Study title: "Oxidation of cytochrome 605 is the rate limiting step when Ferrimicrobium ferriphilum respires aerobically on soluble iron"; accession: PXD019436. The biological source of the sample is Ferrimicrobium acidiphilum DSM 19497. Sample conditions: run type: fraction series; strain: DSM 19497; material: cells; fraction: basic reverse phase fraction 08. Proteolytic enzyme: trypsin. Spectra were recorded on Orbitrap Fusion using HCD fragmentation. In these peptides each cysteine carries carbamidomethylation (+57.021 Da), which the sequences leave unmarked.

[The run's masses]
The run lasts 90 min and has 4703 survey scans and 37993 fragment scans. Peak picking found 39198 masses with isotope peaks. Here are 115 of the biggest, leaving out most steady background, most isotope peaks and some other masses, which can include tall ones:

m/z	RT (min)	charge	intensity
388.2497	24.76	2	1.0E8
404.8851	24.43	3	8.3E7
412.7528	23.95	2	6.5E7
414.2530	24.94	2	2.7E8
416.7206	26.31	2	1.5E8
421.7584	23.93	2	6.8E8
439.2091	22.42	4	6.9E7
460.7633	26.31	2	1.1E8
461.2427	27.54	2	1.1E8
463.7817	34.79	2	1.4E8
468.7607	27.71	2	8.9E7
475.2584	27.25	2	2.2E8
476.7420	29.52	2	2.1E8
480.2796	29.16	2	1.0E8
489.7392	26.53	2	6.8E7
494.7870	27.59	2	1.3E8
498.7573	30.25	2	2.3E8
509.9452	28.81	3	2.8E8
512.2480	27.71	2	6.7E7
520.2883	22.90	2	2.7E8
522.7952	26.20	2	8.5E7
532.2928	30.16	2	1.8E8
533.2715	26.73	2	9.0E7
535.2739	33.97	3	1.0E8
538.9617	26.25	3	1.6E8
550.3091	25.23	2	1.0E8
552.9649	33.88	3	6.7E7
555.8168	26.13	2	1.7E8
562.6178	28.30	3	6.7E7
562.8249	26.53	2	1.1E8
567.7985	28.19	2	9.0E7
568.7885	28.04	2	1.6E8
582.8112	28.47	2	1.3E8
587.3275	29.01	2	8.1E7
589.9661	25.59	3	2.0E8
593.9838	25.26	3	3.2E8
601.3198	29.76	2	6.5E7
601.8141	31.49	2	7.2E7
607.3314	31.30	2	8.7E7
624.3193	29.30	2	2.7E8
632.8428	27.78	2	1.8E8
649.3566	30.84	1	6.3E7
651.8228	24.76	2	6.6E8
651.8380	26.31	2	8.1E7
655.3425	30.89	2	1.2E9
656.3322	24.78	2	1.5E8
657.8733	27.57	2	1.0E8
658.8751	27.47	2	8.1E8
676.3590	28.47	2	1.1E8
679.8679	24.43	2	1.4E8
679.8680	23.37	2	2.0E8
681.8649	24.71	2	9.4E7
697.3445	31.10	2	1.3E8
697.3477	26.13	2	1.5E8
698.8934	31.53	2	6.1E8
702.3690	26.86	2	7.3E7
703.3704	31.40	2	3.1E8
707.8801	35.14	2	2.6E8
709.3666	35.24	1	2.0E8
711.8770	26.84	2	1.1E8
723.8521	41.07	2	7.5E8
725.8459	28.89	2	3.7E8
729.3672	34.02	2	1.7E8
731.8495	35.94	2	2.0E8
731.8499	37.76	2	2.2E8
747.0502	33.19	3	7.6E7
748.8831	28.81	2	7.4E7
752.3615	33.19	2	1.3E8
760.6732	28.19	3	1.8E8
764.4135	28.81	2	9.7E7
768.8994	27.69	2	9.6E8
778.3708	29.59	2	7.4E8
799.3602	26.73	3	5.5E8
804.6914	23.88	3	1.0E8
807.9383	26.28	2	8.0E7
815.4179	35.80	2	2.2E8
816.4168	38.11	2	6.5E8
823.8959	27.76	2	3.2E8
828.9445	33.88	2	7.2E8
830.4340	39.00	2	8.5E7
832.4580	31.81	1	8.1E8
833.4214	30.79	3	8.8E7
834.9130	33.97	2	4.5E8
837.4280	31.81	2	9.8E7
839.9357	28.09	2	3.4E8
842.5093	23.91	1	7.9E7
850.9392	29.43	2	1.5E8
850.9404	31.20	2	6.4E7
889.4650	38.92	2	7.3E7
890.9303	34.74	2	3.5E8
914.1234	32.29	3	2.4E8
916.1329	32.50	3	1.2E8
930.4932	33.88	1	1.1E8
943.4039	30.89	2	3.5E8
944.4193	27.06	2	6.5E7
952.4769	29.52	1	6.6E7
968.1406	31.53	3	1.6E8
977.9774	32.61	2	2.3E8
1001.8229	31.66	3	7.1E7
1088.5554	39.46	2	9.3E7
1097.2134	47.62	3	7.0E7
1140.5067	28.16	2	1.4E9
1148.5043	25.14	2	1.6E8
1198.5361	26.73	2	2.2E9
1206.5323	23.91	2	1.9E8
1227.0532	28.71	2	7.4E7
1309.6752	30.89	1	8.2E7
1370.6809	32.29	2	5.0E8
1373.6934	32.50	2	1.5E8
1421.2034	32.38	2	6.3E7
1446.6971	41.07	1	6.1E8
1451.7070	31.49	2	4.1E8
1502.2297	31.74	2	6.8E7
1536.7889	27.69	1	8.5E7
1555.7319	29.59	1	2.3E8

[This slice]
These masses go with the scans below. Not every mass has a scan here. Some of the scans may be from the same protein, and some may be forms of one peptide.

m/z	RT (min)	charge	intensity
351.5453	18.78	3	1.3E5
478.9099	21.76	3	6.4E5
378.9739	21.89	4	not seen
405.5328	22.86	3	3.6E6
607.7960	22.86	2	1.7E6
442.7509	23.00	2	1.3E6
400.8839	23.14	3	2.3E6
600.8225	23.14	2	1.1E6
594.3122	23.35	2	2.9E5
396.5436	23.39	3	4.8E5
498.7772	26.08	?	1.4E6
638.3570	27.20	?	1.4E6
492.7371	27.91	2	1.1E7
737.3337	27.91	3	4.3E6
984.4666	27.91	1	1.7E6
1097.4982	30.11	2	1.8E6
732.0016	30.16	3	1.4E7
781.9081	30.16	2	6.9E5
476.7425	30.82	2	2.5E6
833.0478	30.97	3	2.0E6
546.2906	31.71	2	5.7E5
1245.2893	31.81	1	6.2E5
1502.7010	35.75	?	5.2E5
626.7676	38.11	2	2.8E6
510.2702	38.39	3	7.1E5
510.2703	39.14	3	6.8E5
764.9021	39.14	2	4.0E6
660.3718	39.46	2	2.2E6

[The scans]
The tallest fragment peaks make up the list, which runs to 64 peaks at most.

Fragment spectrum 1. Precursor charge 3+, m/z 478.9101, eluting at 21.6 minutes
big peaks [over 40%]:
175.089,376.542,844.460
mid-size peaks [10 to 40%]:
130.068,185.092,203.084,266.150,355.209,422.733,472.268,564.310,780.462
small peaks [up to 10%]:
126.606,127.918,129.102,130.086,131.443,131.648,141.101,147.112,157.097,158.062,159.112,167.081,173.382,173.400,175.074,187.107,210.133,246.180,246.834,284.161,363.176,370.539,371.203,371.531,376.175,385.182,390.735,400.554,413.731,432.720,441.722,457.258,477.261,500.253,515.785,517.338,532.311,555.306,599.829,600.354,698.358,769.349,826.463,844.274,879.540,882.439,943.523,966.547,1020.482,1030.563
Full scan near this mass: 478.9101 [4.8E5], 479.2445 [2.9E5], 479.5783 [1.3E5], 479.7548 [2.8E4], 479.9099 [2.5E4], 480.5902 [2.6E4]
Fragment assignments: no ion series assigned
Proposed sequence: not identified

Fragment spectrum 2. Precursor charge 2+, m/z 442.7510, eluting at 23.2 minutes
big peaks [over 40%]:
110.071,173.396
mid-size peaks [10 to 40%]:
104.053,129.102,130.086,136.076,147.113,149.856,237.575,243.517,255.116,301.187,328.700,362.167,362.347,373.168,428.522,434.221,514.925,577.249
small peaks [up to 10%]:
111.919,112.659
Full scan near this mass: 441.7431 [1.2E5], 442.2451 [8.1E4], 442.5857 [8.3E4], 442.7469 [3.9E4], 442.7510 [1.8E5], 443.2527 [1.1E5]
Fragment assignments: no ion series assigned
Proposed sequence: unknown

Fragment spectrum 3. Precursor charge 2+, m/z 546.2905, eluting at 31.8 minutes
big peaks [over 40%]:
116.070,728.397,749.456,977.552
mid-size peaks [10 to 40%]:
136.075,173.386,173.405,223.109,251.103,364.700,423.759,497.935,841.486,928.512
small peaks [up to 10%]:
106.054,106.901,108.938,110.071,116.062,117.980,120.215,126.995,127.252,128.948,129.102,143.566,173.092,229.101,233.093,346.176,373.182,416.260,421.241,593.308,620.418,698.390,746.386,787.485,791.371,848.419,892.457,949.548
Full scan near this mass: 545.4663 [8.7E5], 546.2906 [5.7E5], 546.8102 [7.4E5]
Fragment assignments: [(136.075, "Imm-Y"), (223.109, "a2"), (233.093, "b2-H2O"), (251.103, "b2"), (346.176, "b3-H2O"), (364.700, "y6^2"), (421.241, "y7^2"), (728.397, "y6"), (841.486, "y7"), (928.512, "y8")]
Proposed sequence: YSLPIRVDE
Assignment confidence: possible
Protein: Acyl-coenzyme A thioesterase THEM4 (FEAC_08760, A0A0D8FYJ2), if the peptide is right

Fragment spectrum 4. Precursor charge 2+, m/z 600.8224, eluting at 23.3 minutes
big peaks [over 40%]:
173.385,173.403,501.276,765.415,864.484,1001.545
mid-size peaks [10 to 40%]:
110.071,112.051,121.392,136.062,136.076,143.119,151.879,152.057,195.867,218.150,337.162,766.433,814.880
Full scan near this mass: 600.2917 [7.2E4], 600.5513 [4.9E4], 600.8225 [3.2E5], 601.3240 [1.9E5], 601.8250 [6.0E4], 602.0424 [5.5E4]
Fragment assignments: [(110.071, "Imm-H"), (218.150, "y2"), (337.162, "b3"), (501.276, "y9^2"), (765.415, "y7"), (864.484, "y8"), (1001.545, "y9")]
Proposed sequence: AQHVFDTALAK
Assignment confidence: probable
Protein: Isocitrate dehydrogenase [NADP] (icd2, A0A0D8FUQ2)

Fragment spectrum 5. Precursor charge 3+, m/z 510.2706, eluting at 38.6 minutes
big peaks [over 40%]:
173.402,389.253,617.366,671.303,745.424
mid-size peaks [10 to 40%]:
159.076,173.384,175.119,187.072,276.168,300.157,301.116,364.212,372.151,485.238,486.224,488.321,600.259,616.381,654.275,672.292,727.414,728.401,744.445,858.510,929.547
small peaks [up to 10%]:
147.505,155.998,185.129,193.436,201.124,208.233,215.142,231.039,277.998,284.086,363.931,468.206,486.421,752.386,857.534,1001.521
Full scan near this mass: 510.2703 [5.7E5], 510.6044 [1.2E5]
Fragment assignments: [(159.076, "a2"), (175.119, "y1"), (185.129, "internal-AI"), (187.072, "b2"), (215.142, "internal-LT"), (276.168, "y2"), (300.157, "b3"), (301.116, "internal-ADN"), (364.212, "y6-H2O^2"), (372.151, "internal-ADNA"), (389.253, "y3"), (486.224, "b5"), (488.321, "y4"), (600.259, "b6"), (617.366, "y5"), (654.275, "b7-NH3"), (671.303, "b7"), (727.414, "y6-H2O"), (728.401, "y6-NH3"), (745.424, "y6"), (858.510, "y7"), (929.547, "y8")]
Proposed sequence: DAIADNALQQ(+0.98)VLTR
Assignment confidence: likely
Runners-up: DAIADNALQ(+0.98)QVLTR, unlikely
The site of the modification is ambiguous.
Protein: Isocitrate dehydrogenase [NADP] (icd2, A0A0D8FUQ2)

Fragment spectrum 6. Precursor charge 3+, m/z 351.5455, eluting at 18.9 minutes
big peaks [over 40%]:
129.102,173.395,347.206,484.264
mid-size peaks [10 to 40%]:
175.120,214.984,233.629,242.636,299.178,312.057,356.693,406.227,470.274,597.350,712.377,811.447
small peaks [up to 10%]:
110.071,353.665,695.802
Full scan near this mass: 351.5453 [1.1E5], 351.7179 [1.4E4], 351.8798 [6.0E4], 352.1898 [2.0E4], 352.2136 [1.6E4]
Fragment assignments: [(110.071, "Imm-H"), (175.120, "y1"), (233.629, "y4-H2O^2"), (242.636, "y4^2"), (299.178, "y5^2"), (347.206, "y3"), (356.693, "y6^2"), (406.227, "y7^2"), (470.274, "y8^2"), (484.264, "y4"), (597.350, "y5"), (712.377, "y6"), (811.447, "y7")]
Proposed sequence: LKVDIHTAR
Assignment confidence: confident
Protein: Small ribosomal subunit protein uS3 (rpsC, A0A0D8FWT4)

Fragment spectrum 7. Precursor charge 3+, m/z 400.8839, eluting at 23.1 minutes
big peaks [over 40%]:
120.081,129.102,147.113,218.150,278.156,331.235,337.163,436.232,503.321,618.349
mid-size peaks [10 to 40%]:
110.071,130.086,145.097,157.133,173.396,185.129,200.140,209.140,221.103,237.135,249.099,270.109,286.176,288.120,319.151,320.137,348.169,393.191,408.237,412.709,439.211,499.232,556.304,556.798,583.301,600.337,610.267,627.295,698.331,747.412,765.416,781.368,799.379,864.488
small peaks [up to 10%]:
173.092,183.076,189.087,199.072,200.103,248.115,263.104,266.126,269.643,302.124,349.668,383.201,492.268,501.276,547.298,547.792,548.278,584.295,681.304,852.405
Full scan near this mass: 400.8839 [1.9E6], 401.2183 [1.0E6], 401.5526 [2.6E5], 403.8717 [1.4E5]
Same neutral mass as scan 4, in a different charge state and at about the same time. The peaks in common include that scan's b3, y2, y7, y8 and y9^2.
Fragment assignments: [(110.071, "Imm-H"), (120.081, "Imm-F"), (129.102, "y1-H2O"), (130.086, "y1-NH3"), (145.097, "internal-TA-CO"), (147.113, "y1"), (157.133, "internal-AL-CO"), (173.092, "internal-TA"), (183.076, "b2-NH3"), (185.129, "internal-AL"), (200.103, "b2"), (200.140, "y2-H2O"), (209.140, "internal-HV-CO"), (218.150, "y2"), (237.135, "internal-HV"), (263.104, "internal-FD"), (266.126, "internal-QH"), (270.109, "internal-DTA-H2O"), (286.176, "internal-TAL"), (288.120, "internal-DTA"), (319.151, "b3-H2O"), (320.137, "b3-NH3"), (331.235, "y3"), (337.163, "b3"), (349.668, "b6^2"), (408.237, "a4"), (436.232, "b4"), (492.268, "y9-H2O^2"), (499.232, "internal-HVFD"), (501.276, "y9^2"), (503.321, "y5"), (556.304, "y10-H2O^2"), (556.798, "y10-NH3^2"), (583.301, "b5"), (600.337, "y6-H2O"), (618.349, "y6"), (681.304, "b6-NH3"), (698.331, "b6"), (747.412, "y7-H2O"), (765.416, "y7"), (781.368, "b7-H2O"), (799.379, "b7"), (852.405, "b8-H2O"), (864.488, "y8")]
Proposed sequence: AQHVFDTALAK
Assignment confidence: confident
Protein: Isocitrate dehydrogenase [NADP] (icd2, A0A0D8FUQ2)

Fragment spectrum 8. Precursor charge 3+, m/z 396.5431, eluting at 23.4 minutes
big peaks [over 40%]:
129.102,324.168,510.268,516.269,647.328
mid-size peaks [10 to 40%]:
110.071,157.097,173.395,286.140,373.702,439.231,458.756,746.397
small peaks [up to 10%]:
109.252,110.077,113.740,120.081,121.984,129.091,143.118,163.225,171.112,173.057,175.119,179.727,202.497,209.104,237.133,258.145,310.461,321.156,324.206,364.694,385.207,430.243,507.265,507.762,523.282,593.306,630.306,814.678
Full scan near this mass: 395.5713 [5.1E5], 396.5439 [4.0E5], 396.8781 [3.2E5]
Fragment assignments: [(110.071, "Imm-H"), (129.102, "a2"), (143.118, "internal-GI-CO"), (157.097, "b2"), (171.112, "internal-GI"), (173.057, "internal-DG"), (175.119, "y1"), (209.104, "internal-HA"), (237.133, "internal-VH"), (286.140, "internal-DGI"), (321.156, "y2-NH3"), (324.168, "y5^2"), (364.694, "y6-H2O^2"), (373.702, "y6^2"), (385.207, "internal-VDGI"), (430.243, "y7^2"), (439.231, "y3"), (458.756, "y8^2"), (510.268, "y4"), (516.269, "y9^2"), (630.306, "y5-NH3"), (647.328, "y5"), (746.397, "y6")]
Proposed sequence: GVDGIVHATYR
Assignment confidence: confident
Protein: Acyl-coenzyme A thioesterase THEM4 (FEAC_08760, A0A0D8FYJ2)

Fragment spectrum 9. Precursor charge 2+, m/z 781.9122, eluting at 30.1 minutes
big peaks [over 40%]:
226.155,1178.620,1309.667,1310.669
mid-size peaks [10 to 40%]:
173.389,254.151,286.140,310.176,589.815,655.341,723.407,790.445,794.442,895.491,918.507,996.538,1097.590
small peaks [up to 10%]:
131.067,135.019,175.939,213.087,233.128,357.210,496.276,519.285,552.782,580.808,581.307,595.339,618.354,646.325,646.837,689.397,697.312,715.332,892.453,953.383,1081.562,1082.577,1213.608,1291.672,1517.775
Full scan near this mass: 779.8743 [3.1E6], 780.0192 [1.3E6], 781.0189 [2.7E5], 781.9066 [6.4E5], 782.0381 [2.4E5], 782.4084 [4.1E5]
Fragment assignments: [(286.140, "b3"), (519.285, "y5"), (580.808, "y11-H2O^2"), (581.307, "y11-NH3^2"), (589.815, "y11^2"), (618.354, "y6"), (689.397, "y7"), (790.445, "y8"), (918.507, "y9"), (1081.562, "y10"), (1178.620, "y11")]
Proposed sequence: GDIVPYQTAVTATAR
Assignment confidence: confident
Protein: Small ribosomal subunit protein uS3 (rpsC, A0A0D8FWT4)

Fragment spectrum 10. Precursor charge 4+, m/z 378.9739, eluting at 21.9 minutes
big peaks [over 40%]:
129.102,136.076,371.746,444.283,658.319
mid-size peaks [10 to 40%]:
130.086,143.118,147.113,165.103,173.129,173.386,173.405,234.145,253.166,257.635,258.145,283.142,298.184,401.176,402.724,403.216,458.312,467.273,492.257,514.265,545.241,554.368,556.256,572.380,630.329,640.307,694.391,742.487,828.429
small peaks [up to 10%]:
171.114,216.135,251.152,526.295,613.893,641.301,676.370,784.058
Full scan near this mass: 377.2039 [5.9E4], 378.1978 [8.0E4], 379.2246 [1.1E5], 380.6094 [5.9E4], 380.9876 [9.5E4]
Fragment assignments: [(129.102, "y1-H2O"), (130.086, "y1-NH3"), (143.118, "internal-GI-CO"), (147.113, "y1"), (171.114, "internal-GI"), (216.135, "y2-H2O"), (234.145, "y2"), (253.166, "b2-NH3"), (257.635, "b4^2"), (258.145, "internal-SGI"), (371.746, "y7^2"), (444.283, "y4"), (467.273, "y13^3"), (514.265, "b4"), (526.295, "b10-H2O^2"), (554.368, "y5-H2O"), (572.380, "y5"), (640.307, "b6-H2O"), (641.301, "b6-NH3"), (658.319, "b6"), (742.487, "y7"), (828.429, "b8")]
Proposed sequence: IREDSGIGIKPISK
Assignment confidence: confident
Protein: Isocitrate dehydrogenase [NADP] (icd2, A0A0D8FUQ2)

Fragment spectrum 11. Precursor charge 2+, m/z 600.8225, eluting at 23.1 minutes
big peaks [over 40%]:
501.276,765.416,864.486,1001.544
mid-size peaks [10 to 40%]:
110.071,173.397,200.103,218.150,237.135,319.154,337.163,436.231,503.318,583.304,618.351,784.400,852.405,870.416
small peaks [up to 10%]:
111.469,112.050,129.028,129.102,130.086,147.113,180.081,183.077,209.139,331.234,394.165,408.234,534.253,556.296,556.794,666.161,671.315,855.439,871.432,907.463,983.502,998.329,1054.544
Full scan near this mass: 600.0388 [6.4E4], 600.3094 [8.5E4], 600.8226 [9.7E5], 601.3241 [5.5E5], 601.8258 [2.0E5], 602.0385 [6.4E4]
Same precursor as scan 4 and at about the same time. Shared peaks include scan 4's b3, y2, y7, y8, y9 and y9^2.
Fragment assignments: [(110.071, "Imm-H"), (129.102, "y1-H2O"), (130.086, "y1-NH3"), (147.113, "y1"), (183.077, "b2-NH3"), (200.103, "b2"), (209.139, "internal-HV-CO"), (218.150, "y2"), (237.135, "internal-HV"), (319.154, "b3-H2O"), (331.234, "y3"), (337.163, "b3"), (408.234, "a4"), (436.231, "b4"), (501.276, "y9^2"), (503.318, "y5"), (556.296, "y10-H2O^2"), (556.794, "y10-NH3^2"), (583.304, "b5"), (618.351, "y6"), (765.416, "y7"), (852.405, "b8-H2O"), (864.486, "y8"), (870.416, "b8"), (983.502, "b9"), (1001.544, "y9"), (1054.544, "b10")]
Proposed sequence: AQHVFDTALAK
Assignment confidence: confident
Protein: Isocitrate dehydrogenase [NADP] (icd2, A0A0D8FUQ2)

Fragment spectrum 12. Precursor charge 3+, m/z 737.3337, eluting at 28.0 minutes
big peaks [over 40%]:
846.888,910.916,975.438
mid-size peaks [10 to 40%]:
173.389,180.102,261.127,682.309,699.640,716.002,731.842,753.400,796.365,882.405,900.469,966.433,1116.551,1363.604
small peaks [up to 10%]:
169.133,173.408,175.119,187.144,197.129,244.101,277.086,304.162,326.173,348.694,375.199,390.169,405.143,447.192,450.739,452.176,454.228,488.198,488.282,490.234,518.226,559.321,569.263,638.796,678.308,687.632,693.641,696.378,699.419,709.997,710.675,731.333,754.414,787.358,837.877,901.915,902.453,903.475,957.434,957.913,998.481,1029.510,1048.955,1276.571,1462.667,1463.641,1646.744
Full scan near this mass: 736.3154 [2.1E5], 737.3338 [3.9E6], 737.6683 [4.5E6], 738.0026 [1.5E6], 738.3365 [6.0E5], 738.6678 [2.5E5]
Fragment assignments: [(175.119, "y1"), (197.129, "b2-CH4SO"), (261.127, "b2"), (277.086, "internal-M(+15.99)E"), (304.162, "y2"), (326.173, "b3-CH4SO"), (348.694, "y6^2"), (375.199, "y3"), (390.169, "b3"), (405.143, "internal-M(+15.99)EGA"), (447.192, "b4"), (450.739, "y8^2"), (454.228, "b5-CH4SO"), (488.282, "y4"), (490.234, "a5"), (518.226, "b5"), (559.321, "y5"), (638.796, "y11^2"), (682.309, "y12^2"), (696.378, "y6"), (699.640, "y19^3"), (716.002, "parent-CH4SO^3"), (731.333, "parent-H2O^3"), (731.842, "y13^2"), (753.400, "y7"), (787.358, "y14-H2O^2"), (796.365, "y14^2"), (837.877, "y15-H2O^2"), (846.888, "y15^2"), (882.405, "y16^2"), (900.469, "y8"), (901.915, "y17-H2O^2"), (910.916, "y17^2"), (966.433, "y18-H2O^2"), (975.438, "y18^2"), (1029.510, "y9"), (1048.955, "y19^2"), (1116.551, "y10"), (1276.571, "y11"), (1363.604, "y12"), (1462.667, "y13")]
Proposed sequence: LM(+15.99)EGATEVSCSEFGHAIAER
Assignment confidence: confident
Protein: Isocitrate dehydrogenase [NADP] (icd2, A0A0D8FUQ2)

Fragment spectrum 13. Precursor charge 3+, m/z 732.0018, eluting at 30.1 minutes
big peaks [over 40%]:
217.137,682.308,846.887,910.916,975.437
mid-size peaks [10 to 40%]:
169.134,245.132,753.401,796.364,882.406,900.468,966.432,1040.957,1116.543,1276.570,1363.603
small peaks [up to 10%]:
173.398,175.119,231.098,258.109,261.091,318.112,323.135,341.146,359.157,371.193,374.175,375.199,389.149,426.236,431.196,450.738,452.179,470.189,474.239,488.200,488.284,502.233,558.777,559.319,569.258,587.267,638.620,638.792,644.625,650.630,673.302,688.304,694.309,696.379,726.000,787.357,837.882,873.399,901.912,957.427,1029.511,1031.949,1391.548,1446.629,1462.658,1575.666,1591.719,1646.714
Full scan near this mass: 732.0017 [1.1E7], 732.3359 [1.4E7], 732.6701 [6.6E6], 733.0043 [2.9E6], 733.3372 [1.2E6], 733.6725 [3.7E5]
Compared with scan 12, this peptide measures about 16.00 Da lighter. The peaks in common include scan 12's y11^2, y12, y12^2, y14^2, y15^2, y16^2, y17^2 and y18^2. Moved by the same mass, divided by the ion's charge: that scan's b2 to 245.132, b3 to 374.175, b4 to 431.196, b5 to 502.233, y19^2 to 1040.957.
Fragment assignments: [(175.119, "y1"), (217.137, "a2"), (231.098, "internal-TE"), (245.132, "b2"), (258.109, "internal-EGA"), (261.091, "internal-ME"), (318.112, "internal-MEG"), (359.157, "internal-EGAT"), (374.175, "b3"), (375.199, "y3"), (389.149, "internal-MEGA"), (431.196, "b4"), (450.738, "y8^2"), (474.239, "a5"), (488.284, "y4"), (502.233, "b5"), (558.777, "y10^2"), (559.319, "y5"), (638.792, "y11^2"), (650.630, "y18^3"), (673.302, "y12-H2O^2"), (682.308, "y12^2"), (694.309, "y19^3"), (696.379, "y6"), (726.000, "parent-H2O^3"), (753.401, "y7"), (787.357, "y14-H2O^2"), (796.364, "y14^2"), (837.882, "y15-H2O^2"), (846.887, "y15^2"), (873.399, "y16-H2O^2"), (882.406, "y16^2"), (900.468, "y8"), (901.912, "y17-H2O^2"), (910.916, "y17^2"), (966.432, "y18-H2O^2"), (975.437, "y18^2"), (1029.511, "y9"), (1031.949, "y19-H2O^2"), (1040.957, "y19^2"), (1116.543, "y10"), (1276.570, "y11"), (1363.603, "y12"), (1591.719, "y14")]
Proposed sequence: LMEGATEVSCSEFGHAIAER
Assignment confidence: confident
Protein: Isocitrate dehydrogenase [NADP] (icd2, A0A0D8FUQ2)

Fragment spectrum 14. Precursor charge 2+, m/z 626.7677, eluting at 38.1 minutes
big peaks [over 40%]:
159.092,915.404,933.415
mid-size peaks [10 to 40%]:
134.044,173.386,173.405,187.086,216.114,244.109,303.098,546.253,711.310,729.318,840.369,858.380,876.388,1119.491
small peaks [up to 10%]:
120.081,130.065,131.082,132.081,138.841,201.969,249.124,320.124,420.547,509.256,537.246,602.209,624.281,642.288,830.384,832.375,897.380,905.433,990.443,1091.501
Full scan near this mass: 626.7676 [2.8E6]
Fragment assignments: [(120.081, "Imm-F"), (134.044, "y1"), (159.092, "Imm-W"), (216.114, "internal-GW-CO"), (244.109, "internal-GW"), (249.124, "a2"), (320.124, "y2"), (509.256, "b4-H2O"), (624.281, "b5-H2O"), (642.288, "b5"), (711.310, "b6-H2O"), (729.318, "b6"), (858.380, "b7-H2O"), (876.388, "b7"), (915.404, "b8-H2O"), (933.415, "b8"), (1091.501, "a9"), (1119.491, "b9")]
Proposed sequence: EFLHDSFGWD
Assignment confidence: confident
Protein: Isocitrate dehydrogenase [NADP] (icd2, A0A0D8FUQ2)

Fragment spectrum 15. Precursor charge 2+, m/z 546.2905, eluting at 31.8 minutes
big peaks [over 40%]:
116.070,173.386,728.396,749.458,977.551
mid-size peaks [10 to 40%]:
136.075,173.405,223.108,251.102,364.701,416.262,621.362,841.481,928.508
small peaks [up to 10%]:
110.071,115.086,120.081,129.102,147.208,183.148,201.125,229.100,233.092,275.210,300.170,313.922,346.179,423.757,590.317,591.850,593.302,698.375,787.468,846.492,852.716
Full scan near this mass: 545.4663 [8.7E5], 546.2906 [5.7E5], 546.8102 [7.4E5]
Fragment assignments: [(136.075, "Imm-Y"), (223.108, "a2"), (233.092, "b2-H2O"), (251.102, "b2"), (346.179, "b3-H2O"), (364.701, "y6^2"), (728.396, "y6"), (841.481, "y7"), (928.508, "y8")]
Proposed sequence: YSLPIRVDE
Assignment confidence: likely
Protein: Acyl-coenzyme A thioesterase THEM4 (FEAC_08760, A0A0D8FYJ2), if the peptide is right

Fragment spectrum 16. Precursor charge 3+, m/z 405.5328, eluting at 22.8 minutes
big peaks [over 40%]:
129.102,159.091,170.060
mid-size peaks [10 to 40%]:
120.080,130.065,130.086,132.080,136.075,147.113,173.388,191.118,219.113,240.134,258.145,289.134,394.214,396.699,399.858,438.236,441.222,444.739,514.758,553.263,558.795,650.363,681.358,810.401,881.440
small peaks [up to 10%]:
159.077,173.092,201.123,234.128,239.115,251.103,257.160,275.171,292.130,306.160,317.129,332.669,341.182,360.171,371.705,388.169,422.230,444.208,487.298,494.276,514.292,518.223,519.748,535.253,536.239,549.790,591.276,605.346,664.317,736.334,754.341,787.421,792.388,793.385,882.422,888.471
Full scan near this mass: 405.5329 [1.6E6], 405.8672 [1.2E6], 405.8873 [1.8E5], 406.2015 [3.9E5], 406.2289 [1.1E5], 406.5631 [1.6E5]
Fragment assignments: [(120.080, "Imm-F"), (129.102, "y1-H2O"), (130.086, "y1-NH3"), (136.075, "Imm-Y"), (147.113, "y1"), (159.091, "Imm-W"), (191.118, "internal-FA-CO"), (219.113, "internal-FA"), (257.160, "y2-H2O"), (258.145, "y2-NH3"), (275.171, "y2"), (292.130, "internal-YQ"), (306.160, "a2"), (332.669, "y5-NH3^2"), (341.182, "y5^2"), (396.699, "y6-H2O^2"), (399.858, "parent-NH3^3"), (438.236, "y3"), (441.222, "y7^2"), (444.208, "internal-AEKD"), (514.758, "y8^2"), (535.253, "y4-H2O"), (536.239, "y4-NH3"), (553.263, "y4"), (681.358, "y5"), (792.388, "y6-H2O"), (810.401, "y6"), (881.440, "y7")]
Proposed sequence: WFAEKDYQK
Assignment confidence: confident
Protein: Small ribosomal subunit protein uS3 (rpsC, A0A0D8FWT4)

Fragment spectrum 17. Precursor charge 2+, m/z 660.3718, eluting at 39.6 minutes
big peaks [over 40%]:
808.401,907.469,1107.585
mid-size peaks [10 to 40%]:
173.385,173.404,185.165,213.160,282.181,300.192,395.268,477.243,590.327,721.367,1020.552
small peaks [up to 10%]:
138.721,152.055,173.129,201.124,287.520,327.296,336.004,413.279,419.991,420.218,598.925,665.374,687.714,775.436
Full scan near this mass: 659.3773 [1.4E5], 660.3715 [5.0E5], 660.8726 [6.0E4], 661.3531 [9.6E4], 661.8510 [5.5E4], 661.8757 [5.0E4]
Fragment assignments: [(173.129, "internal-LS-CO"), (185.165, "a2"), (201.124, "internal-LS"), (213.160, "b2"), (282.181, "b3-H2O"), (300.192, "b3"), (395.268, "b4-H2O"), (413.279, "b4"), (420.218, "y4"), (477.243, "y5"), (590.327, "y6"), (721.367, "y7"), (808.401, "y8"), (907.469, "y9"), (1020.552, "y10"), (1107.585, "y11")]
Proposed sequence: VLSIVSMLGSTGR
Assignment confidence: confident
Protein: Aclacinomycin methylesterase RdmC (rdmC, A0A0D8FR50)

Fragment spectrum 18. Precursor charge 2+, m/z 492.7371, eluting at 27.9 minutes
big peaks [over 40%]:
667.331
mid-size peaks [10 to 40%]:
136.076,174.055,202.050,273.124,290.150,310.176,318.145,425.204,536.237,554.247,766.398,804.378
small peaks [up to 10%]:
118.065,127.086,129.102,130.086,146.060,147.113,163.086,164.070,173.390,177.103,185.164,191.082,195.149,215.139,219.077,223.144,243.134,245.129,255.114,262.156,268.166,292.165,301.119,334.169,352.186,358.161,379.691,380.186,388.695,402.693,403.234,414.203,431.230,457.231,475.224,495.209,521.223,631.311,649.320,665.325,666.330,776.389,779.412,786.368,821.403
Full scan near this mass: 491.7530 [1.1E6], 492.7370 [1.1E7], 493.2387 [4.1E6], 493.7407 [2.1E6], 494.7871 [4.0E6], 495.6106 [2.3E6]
Fragment assignments: [(129.102, "y1-H2O"), (130.086, "y1-NH3"), (136.076, "Imm-Y"), (147.113, "y1"), (191.082, "a1"), (215.139, "internal-IE-CO"), (243.134, "internal-IE"), (290.150, "a2"), (292.165, "y2-H2O"), (310.176, "y2"), (318.145, "b2"), (334.169, "y5^2"), (358.161, "internal-IED"), (403.234, "a3"), (425.204, "y3"), (431.230, "b3"), (457.231, "internal-VIED"), (521.223, "internal-IEDY"), (536.237, "y4-H2O"), (554.247, "y4"), (649.320, "y5-H2O"), (667.331, "y5"), (766.398, "y6")]
Proposed sequence: W(+31.99)VIEDYK
Assignment confidence: probable
Protein: Small ribosomal subunit protein uS3 (rpsC, A0A0D8FWT4)

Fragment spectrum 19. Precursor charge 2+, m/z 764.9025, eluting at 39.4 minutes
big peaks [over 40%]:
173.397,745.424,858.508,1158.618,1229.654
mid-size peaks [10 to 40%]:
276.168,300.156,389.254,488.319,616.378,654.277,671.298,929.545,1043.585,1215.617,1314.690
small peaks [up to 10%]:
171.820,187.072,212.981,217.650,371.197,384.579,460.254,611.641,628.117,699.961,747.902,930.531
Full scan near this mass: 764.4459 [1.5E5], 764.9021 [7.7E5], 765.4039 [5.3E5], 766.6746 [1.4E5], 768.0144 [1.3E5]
Fragment assignments: [(187.072, "b2"), (276.168, "y2"), (300.156, "b3"), (371.197, "b4"), (389.254, "y3"), (488.319, "y4"), (616.378, "y5"), (654.277, "b7-NH3"), (671.298, "b7"), (745.424, "y6"), (858.508, "y7"), (929.545, "y8"), (1043.585, "y9"), (1158.618, "y10"), (1229.654, "y11")]
Proposed sequence: DAIADNALQ(+0.98)QVLTR
Assignment confidence: probable
Protein: Isocitrate dehydrogenase [NADP] (icd2, A0A0D8FUQ2)

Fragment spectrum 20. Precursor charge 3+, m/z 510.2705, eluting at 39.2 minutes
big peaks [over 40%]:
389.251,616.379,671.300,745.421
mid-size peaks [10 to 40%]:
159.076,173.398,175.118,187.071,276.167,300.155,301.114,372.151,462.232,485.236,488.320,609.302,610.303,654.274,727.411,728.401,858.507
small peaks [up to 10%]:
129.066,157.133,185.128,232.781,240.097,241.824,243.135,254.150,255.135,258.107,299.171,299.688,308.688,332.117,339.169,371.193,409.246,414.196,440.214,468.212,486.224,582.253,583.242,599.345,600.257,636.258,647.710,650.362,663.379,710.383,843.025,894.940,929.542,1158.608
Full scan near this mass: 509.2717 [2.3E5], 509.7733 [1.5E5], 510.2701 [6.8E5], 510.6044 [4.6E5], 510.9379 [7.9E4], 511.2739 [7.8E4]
The same neutral mass as scan 19, in a different charge state and at about the same time. Shared peaks include scan 19's y2, y3, y4, y5, y6, y7, y8 and y10.
Fragment assignments: [(157.133, "internal-AI-CO"), (159.076, "a2"), (175.118, "y1"), (185.128, "internal-AI"), (187.071, "b2"), (243.135, "internal-LQ(+0.98)"), (258.107, "internal-Q(+0.98)Q"), (276.167, "y2"), (299.171, "internal-NAL"), (299.688, "y5-H2O^2"), (300.155, "b3"), (301.114, "internal-ADN"), (308.688, "y5^2"), (371.193, "b4"), (372.151, "internal-ADNA"), (389.251, "y3"), (414.196, "internal-IADN"), (468.212, "b5-H2O"), (486.224, "b5"), (488.320, "y4"), (582.253, "b6-H2O"), (583.242, "b6-NH3"), (599.345, "y5-NH3"), (600.257, "b6"), (616.379, "y5"), (654.274, "b7-NH3"), (671.300, "b7"), (727.411, "y6-H2O"), (728.401, "y6-NH3"), (745.421, "y6"), (858.507, "y7"), (929.542, "y8"), (1158.608, "y10")]
Proposed sequence: DAIADNALQ(+0.98)QVLTR
Assignment confidence: confident
Protein: Isocitrate dehydrogenase [NADP] (icd2, A0A0D8FUQ2)

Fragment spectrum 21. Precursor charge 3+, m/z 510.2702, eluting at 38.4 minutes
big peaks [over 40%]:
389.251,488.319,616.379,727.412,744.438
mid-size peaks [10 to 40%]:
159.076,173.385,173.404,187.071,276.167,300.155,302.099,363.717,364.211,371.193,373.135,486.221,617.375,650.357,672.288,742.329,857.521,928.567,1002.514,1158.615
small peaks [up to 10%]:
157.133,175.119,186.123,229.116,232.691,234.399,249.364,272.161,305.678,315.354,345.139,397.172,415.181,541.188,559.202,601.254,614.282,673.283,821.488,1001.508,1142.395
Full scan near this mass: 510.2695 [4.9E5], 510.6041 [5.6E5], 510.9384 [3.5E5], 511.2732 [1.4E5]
The same precursor as scan 20. A modification may sit on another residue here, which would move the fragments between the two sites. Shared peaks include that scan's b4, b5, y1, y2, y3, y4, y5 and y10.
Fragment assignments: [(159.076, "a2"), (175.119, "y1"), (186.123, "y3-H2O^2"), (187.071, "b2"), (272.161, "a3"), (276.167, "y2"), (300.155, "b3"), (302.099, "internal-ADN(+0.98)"), (363.717, "y6-H2O^2"), (364.211, "y6-NH3^2"), (371.193, "b4"), (373.135, "internal-ADN(+0.98)A"), (389.251, "y3"), (415.181, "internal-IADN(+0.98)"), (486.221, "b5"), (488.319, "y4"), (601.254, "b6"), (616.379, "y5"), (672.288, "b7"), (727.412, "y6-NH3"), (744.438, "y6"), (857.521, "y7"), (928.567, "y8"), (1158.615, "y10")]
Proposed sequence: DAIADN(+0.98)ALQQVLTR
Assignment confidence: confident
Protein: Isocitrate dehydrogenase [NADP] (icd2, A0A0D8FUQ2)

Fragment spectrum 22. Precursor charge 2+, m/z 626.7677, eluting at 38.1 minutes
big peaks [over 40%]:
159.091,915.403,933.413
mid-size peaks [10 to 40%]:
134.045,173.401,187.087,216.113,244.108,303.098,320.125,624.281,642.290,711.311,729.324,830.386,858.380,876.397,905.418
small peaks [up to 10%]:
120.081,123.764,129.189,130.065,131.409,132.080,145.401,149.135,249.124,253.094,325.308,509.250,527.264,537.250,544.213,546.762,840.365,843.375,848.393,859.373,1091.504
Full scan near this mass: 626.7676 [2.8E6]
The same precursor as scan 14 and at about the same time. Shared peaks include scan 14's b5, b6, b7, b8, y1 and y2.
Fragment assignments: [(120.081, "Imm-F"), (134.045, "y1"), (159.091, "Imm-W"), (216.113, "internal-GW-CO"), (244.108, "internal-GW"), (249.124, "a2"), (253.094, "internal-HD"), (320.125, "y2"), (509.250, "b4-H2O"), (527.264, "b4"), (624.281, "b5-H2O"), (642.290, "b5"), (711.311, "b6-H2O"), (729.324, "b6"), (848.393, "a7"), (858.380, "b7-H2O"), (876.397, "b7"), (905.418, "a8"), (915.403, "b8-H2O"), (933.413, "b8")]
Proposed sequence: EFLHDSFGWD
Assignment confidence: confident
Protein: Isocitrate dehydrogenase [NADP] (icd2, A0A0D8FUQ2)

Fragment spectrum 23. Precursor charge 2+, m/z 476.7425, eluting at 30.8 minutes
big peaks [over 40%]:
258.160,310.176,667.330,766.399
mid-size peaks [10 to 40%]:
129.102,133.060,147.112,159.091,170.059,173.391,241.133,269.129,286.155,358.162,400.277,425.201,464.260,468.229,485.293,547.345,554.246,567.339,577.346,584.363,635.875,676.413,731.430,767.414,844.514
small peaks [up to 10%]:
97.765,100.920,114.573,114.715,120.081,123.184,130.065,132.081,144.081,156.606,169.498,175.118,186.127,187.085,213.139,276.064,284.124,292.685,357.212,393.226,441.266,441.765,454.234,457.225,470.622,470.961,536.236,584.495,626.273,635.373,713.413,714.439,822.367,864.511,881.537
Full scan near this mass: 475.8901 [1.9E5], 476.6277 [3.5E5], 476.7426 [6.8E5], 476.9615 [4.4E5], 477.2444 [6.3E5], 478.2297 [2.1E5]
Relative to scan 18, the neutral mass is about 31.99 Da lighter. The peaks in common include scan 18's y1, y2, y3, y4, y5 and y6. Moved by the same mass: that scan's b2 to 286.155.
Fragment assignments: [(129.102, "y1-H2O"), (147.112, "y1"), (159.091, "Imm-W"), (258.160, "a2"), (286.155, "b2"), (310.176, "y2"), (358.162, "internal-IED"), (425.201, "y3"), (468.229, "parent-NH3^2"), (536.236, "y4-H2O"), (554.246, "y4"), (667.330, "y5"), (766.399, "y6")]
Proposed sequence: WVIEDYK
Assignment confidence: confident
Protein: Small ribosomal subunit protein uS3 (rpsC, A0A0D8FWT4)

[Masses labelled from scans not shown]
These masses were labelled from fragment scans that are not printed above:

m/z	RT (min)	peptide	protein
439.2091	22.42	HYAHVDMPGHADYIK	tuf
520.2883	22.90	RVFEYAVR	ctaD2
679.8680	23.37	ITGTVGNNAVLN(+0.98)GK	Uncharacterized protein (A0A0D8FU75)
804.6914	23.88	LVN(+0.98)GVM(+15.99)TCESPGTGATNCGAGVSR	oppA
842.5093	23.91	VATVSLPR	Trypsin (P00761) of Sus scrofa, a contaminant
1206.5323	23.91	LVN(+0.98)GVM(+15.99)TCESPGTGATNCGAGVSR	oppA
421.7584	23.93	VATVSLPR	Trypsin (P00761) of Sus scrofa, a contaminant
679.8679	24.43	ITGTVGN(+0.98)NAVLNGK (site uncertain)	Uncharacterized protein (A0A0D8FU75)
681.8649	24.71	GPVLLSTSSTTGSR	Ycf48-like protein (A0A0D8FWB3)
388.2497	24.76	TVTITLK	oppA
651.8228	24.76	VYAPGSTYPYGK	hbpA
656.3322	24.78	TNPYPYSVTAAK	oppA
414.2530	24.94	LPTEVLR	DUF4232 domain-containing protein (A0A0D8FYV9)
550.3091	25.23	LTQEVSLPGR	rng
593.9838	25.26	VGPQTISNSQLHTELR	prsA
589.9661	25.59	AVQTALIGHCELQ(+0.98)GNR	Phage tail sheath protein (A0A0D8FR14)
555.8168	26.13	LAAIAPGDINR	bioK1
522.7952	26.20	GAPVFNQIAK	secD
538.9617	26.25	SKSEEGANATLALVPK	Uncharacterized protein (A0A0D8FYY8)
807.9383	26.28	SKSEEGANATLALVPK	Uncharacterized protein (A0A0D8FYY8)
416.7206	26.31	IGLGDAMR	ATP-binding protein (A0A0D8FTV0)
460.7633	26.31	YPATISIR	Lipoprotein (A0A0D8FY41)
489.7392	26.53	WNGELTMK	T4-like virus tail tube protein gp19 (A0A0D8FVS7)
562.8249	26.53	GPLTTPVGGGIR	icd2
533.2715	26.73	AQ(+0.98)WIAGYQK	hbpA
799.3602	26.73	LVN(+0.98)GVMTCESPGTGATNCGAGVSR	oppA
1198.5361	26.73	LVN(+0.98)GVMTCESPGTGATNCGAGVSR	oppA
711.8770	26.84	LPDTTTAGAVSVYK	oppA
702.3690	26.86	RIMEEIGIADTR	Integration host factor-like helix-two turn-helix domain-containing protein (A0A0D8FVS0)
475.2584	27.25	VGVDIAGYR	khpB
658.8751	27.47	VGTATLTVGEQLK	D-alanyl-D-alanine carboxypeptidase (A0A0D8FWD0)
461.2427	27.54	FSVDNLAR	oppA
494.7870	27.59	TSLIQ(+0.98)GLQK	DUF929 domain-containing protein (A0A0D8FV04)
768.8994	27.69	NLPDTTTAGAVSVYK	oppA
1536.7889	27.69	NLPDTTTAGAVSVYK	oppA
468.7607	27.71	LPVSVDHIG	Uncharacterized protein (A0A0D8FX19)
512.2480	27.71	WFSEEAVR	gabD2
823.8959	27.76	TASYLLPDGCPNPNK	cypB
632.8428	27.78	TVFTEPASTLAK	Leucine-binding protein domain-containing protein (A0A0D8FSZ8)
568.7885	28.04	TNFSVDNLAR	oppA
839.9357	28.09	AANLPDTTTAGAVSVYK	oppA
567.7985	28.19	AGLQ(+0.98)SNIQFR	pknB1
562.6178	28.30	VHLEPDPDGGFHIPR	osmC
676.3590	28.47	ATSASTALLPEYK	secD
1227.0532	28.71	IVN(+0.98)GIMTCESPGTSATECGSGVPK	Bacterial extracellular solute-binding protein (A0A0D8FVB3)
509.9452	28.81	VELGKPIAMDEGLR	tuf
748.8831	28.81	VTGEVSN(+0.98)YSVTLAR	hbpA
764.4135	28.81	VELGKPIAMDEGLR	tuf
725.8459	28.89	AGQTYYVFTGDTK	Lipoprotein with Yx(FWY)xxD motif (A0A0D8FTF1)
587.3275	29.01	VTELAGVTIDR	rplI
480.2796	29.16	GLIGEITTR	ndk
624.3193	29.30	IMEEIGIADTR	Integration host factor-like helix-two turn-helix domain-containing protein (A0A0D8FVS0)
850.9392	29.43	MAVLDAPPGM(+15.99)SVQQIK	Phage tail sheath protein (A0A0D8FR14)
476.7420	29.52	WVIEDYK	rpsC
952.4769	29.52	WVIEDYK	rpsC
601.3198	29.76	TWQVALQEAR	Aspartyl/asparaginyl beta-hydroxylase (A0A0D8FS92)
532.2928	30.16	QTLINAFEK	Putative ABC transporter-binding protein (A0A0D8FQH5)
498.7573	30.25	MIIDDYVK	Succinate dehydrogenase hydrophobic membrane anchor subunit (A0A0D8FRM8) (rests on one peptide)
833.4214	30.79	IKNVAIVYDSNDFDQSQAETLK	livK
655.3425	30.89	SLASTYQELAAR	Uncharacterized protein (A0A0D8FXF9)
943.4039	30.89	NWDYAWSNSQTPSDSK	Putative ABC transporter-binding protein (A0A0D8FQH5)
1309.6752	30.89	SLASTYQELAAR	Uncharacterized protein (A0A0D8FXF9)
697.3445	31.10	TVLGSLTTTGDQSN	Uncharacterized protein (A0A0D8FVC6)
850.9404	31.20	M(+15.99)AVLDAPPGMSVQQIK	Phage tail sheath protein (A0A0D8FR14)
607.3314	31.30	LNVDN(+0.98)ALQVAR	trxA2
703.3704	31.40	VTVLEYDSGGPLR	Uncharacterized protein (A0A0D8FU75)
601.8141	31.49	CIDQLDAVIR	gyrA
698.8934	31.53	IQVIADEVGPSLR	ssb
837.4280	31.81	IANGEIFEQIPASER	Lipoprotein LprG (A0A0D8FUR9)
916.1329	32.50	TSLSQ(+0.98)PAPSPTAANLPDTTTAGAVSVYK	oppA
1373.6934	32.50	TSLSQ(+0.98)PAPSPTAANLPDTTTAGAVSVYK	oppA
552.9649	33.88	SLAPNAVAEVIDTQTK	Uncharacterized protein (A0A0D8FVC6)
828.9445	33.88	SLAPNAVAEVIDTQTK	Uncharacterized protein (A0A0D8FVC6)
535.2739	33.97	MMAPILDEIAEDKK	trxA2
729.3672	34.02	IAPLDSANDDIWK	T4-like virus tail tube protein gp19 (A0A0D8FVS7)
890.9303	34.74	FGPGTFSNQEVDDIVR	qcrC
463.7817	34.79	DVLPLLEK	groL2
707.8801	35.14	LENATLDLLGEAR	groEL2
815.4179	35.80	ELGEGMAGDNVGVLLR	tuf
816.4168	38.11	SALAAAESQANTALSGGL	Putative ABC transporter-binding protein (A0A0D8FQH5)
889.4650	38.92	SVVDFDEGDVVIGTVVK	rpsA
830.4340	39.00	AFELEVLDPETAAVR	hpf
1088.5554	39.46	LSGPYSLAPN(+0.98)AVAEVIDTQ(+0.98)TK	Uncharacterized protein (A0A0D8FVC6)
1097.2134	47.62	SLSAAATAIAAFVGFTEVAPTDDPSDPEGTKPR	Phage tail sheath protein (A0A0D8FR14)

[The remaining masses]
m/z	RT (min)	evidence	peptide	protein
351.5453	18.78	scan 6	LKVDIHTAR	rpsC
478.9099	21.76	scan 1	not assigned	-
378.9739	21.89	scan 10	IREDSGIGIKPISK	icd2
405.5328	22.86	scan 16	WFAEKDYQK	rpsC
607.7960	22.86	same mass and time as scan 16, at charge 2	WFAEKDYQK	rpsC
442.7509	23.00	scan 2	not assigned	-
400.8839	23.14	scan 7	AQHVFDTALAK	icd2
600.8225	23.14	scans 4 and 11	AQHVFDTALAK	icd2
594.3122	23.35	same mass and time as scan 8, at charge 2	GVDGIVHATYR	Acyl-coenzyme A thioesterase THEM4 (A0A0D8FYJ2)
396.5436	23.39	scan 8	GVDGIVHATYR	Acyl-coenzyme A thioesterase THEM4 (A0A0D8FYJ2)
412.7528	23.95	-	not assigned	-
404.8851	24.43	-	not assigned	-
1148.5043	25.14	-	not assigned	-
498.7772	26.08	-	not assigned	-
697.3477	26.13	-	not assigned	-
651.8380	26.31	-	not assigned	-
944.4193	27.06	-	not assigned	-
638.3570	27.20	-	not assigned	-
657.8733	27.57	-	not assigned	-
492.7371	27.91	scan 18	W(+31.99)VIEDYK	rpsC
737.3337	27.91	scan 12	LM(+15.99)EGATEVSCSEFGHAIAER	icd2
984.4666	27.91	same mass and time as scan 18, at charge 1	W(+31.99)VIEDYK	rpsC
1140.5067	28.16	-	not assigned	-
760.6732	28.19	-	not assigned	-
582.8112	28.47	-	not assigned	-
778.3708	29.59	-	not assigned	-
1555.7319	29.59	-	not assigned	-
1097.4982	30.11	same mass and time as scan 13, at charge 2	LMEGATEVSCSEFGHAIAER	icd2
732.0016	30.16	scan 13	LMEGATEVSCSEFGHAIAER	icd2
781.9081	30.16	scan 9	GDIVPYQTAVTATAR	rpsC
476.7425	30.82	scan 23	WVIEDYK	rpsC
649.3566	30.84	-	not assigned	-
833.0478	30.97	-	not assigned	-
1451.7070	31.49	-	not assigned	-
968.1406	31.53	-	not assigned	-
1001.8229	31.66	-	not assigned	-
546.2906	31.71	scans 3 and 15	YSLPIRVDE (uncertain)	Acyl-coenzyme A thioesterase THEM4 (A0A0D8FYJ2), if the peptide is right
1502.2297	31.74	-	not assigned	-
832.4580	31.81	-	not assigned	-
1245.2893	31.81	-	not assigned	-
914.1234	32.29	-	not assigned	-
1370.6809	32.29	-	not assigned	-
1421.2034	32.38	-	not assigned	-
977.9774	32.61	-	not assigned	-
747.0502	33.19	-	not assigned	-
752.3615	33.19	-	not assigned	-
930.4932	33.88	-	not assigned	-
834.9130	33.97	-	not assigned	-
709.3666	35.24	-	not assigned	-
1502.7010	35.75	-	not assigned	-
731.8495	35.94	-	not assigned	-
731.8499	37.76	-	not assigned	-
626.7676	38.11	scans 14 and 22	EFLHDSFGWD	icd2
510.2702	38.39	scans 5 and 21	DAIADN(+0.98)ALQQVLTR	icd2
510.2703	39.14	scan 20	DAIADNALQ(+0.98)QVLTR	icd2
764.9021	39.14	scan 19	DAIADNALQ(+0.98)QVLTR	icd2
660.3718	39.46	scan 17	VLSIVSMLGSTGR	rdmC
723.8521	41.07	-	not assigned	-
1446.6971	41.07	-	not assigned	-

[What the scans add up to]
- Scans 4, 5, 7, 10, 11, 12, 13, 14, 19, 20, 21 and 22: 5 peptides of Isocitrate dehydrogenase [NADP] (icd2, A0A0D8FUQ2). These scans cover residues 37-47, 164-187, 259-272 and 378-397 of its 398 residues.
- Scans 6, 9, 16, 18 and 23: 4 peptides of Small ribosomal subunit protein uS3 (rpsC, A0A0D8FWT4). These scans cover residues 22-37, 63-71 and 205-219 of its 294 residues.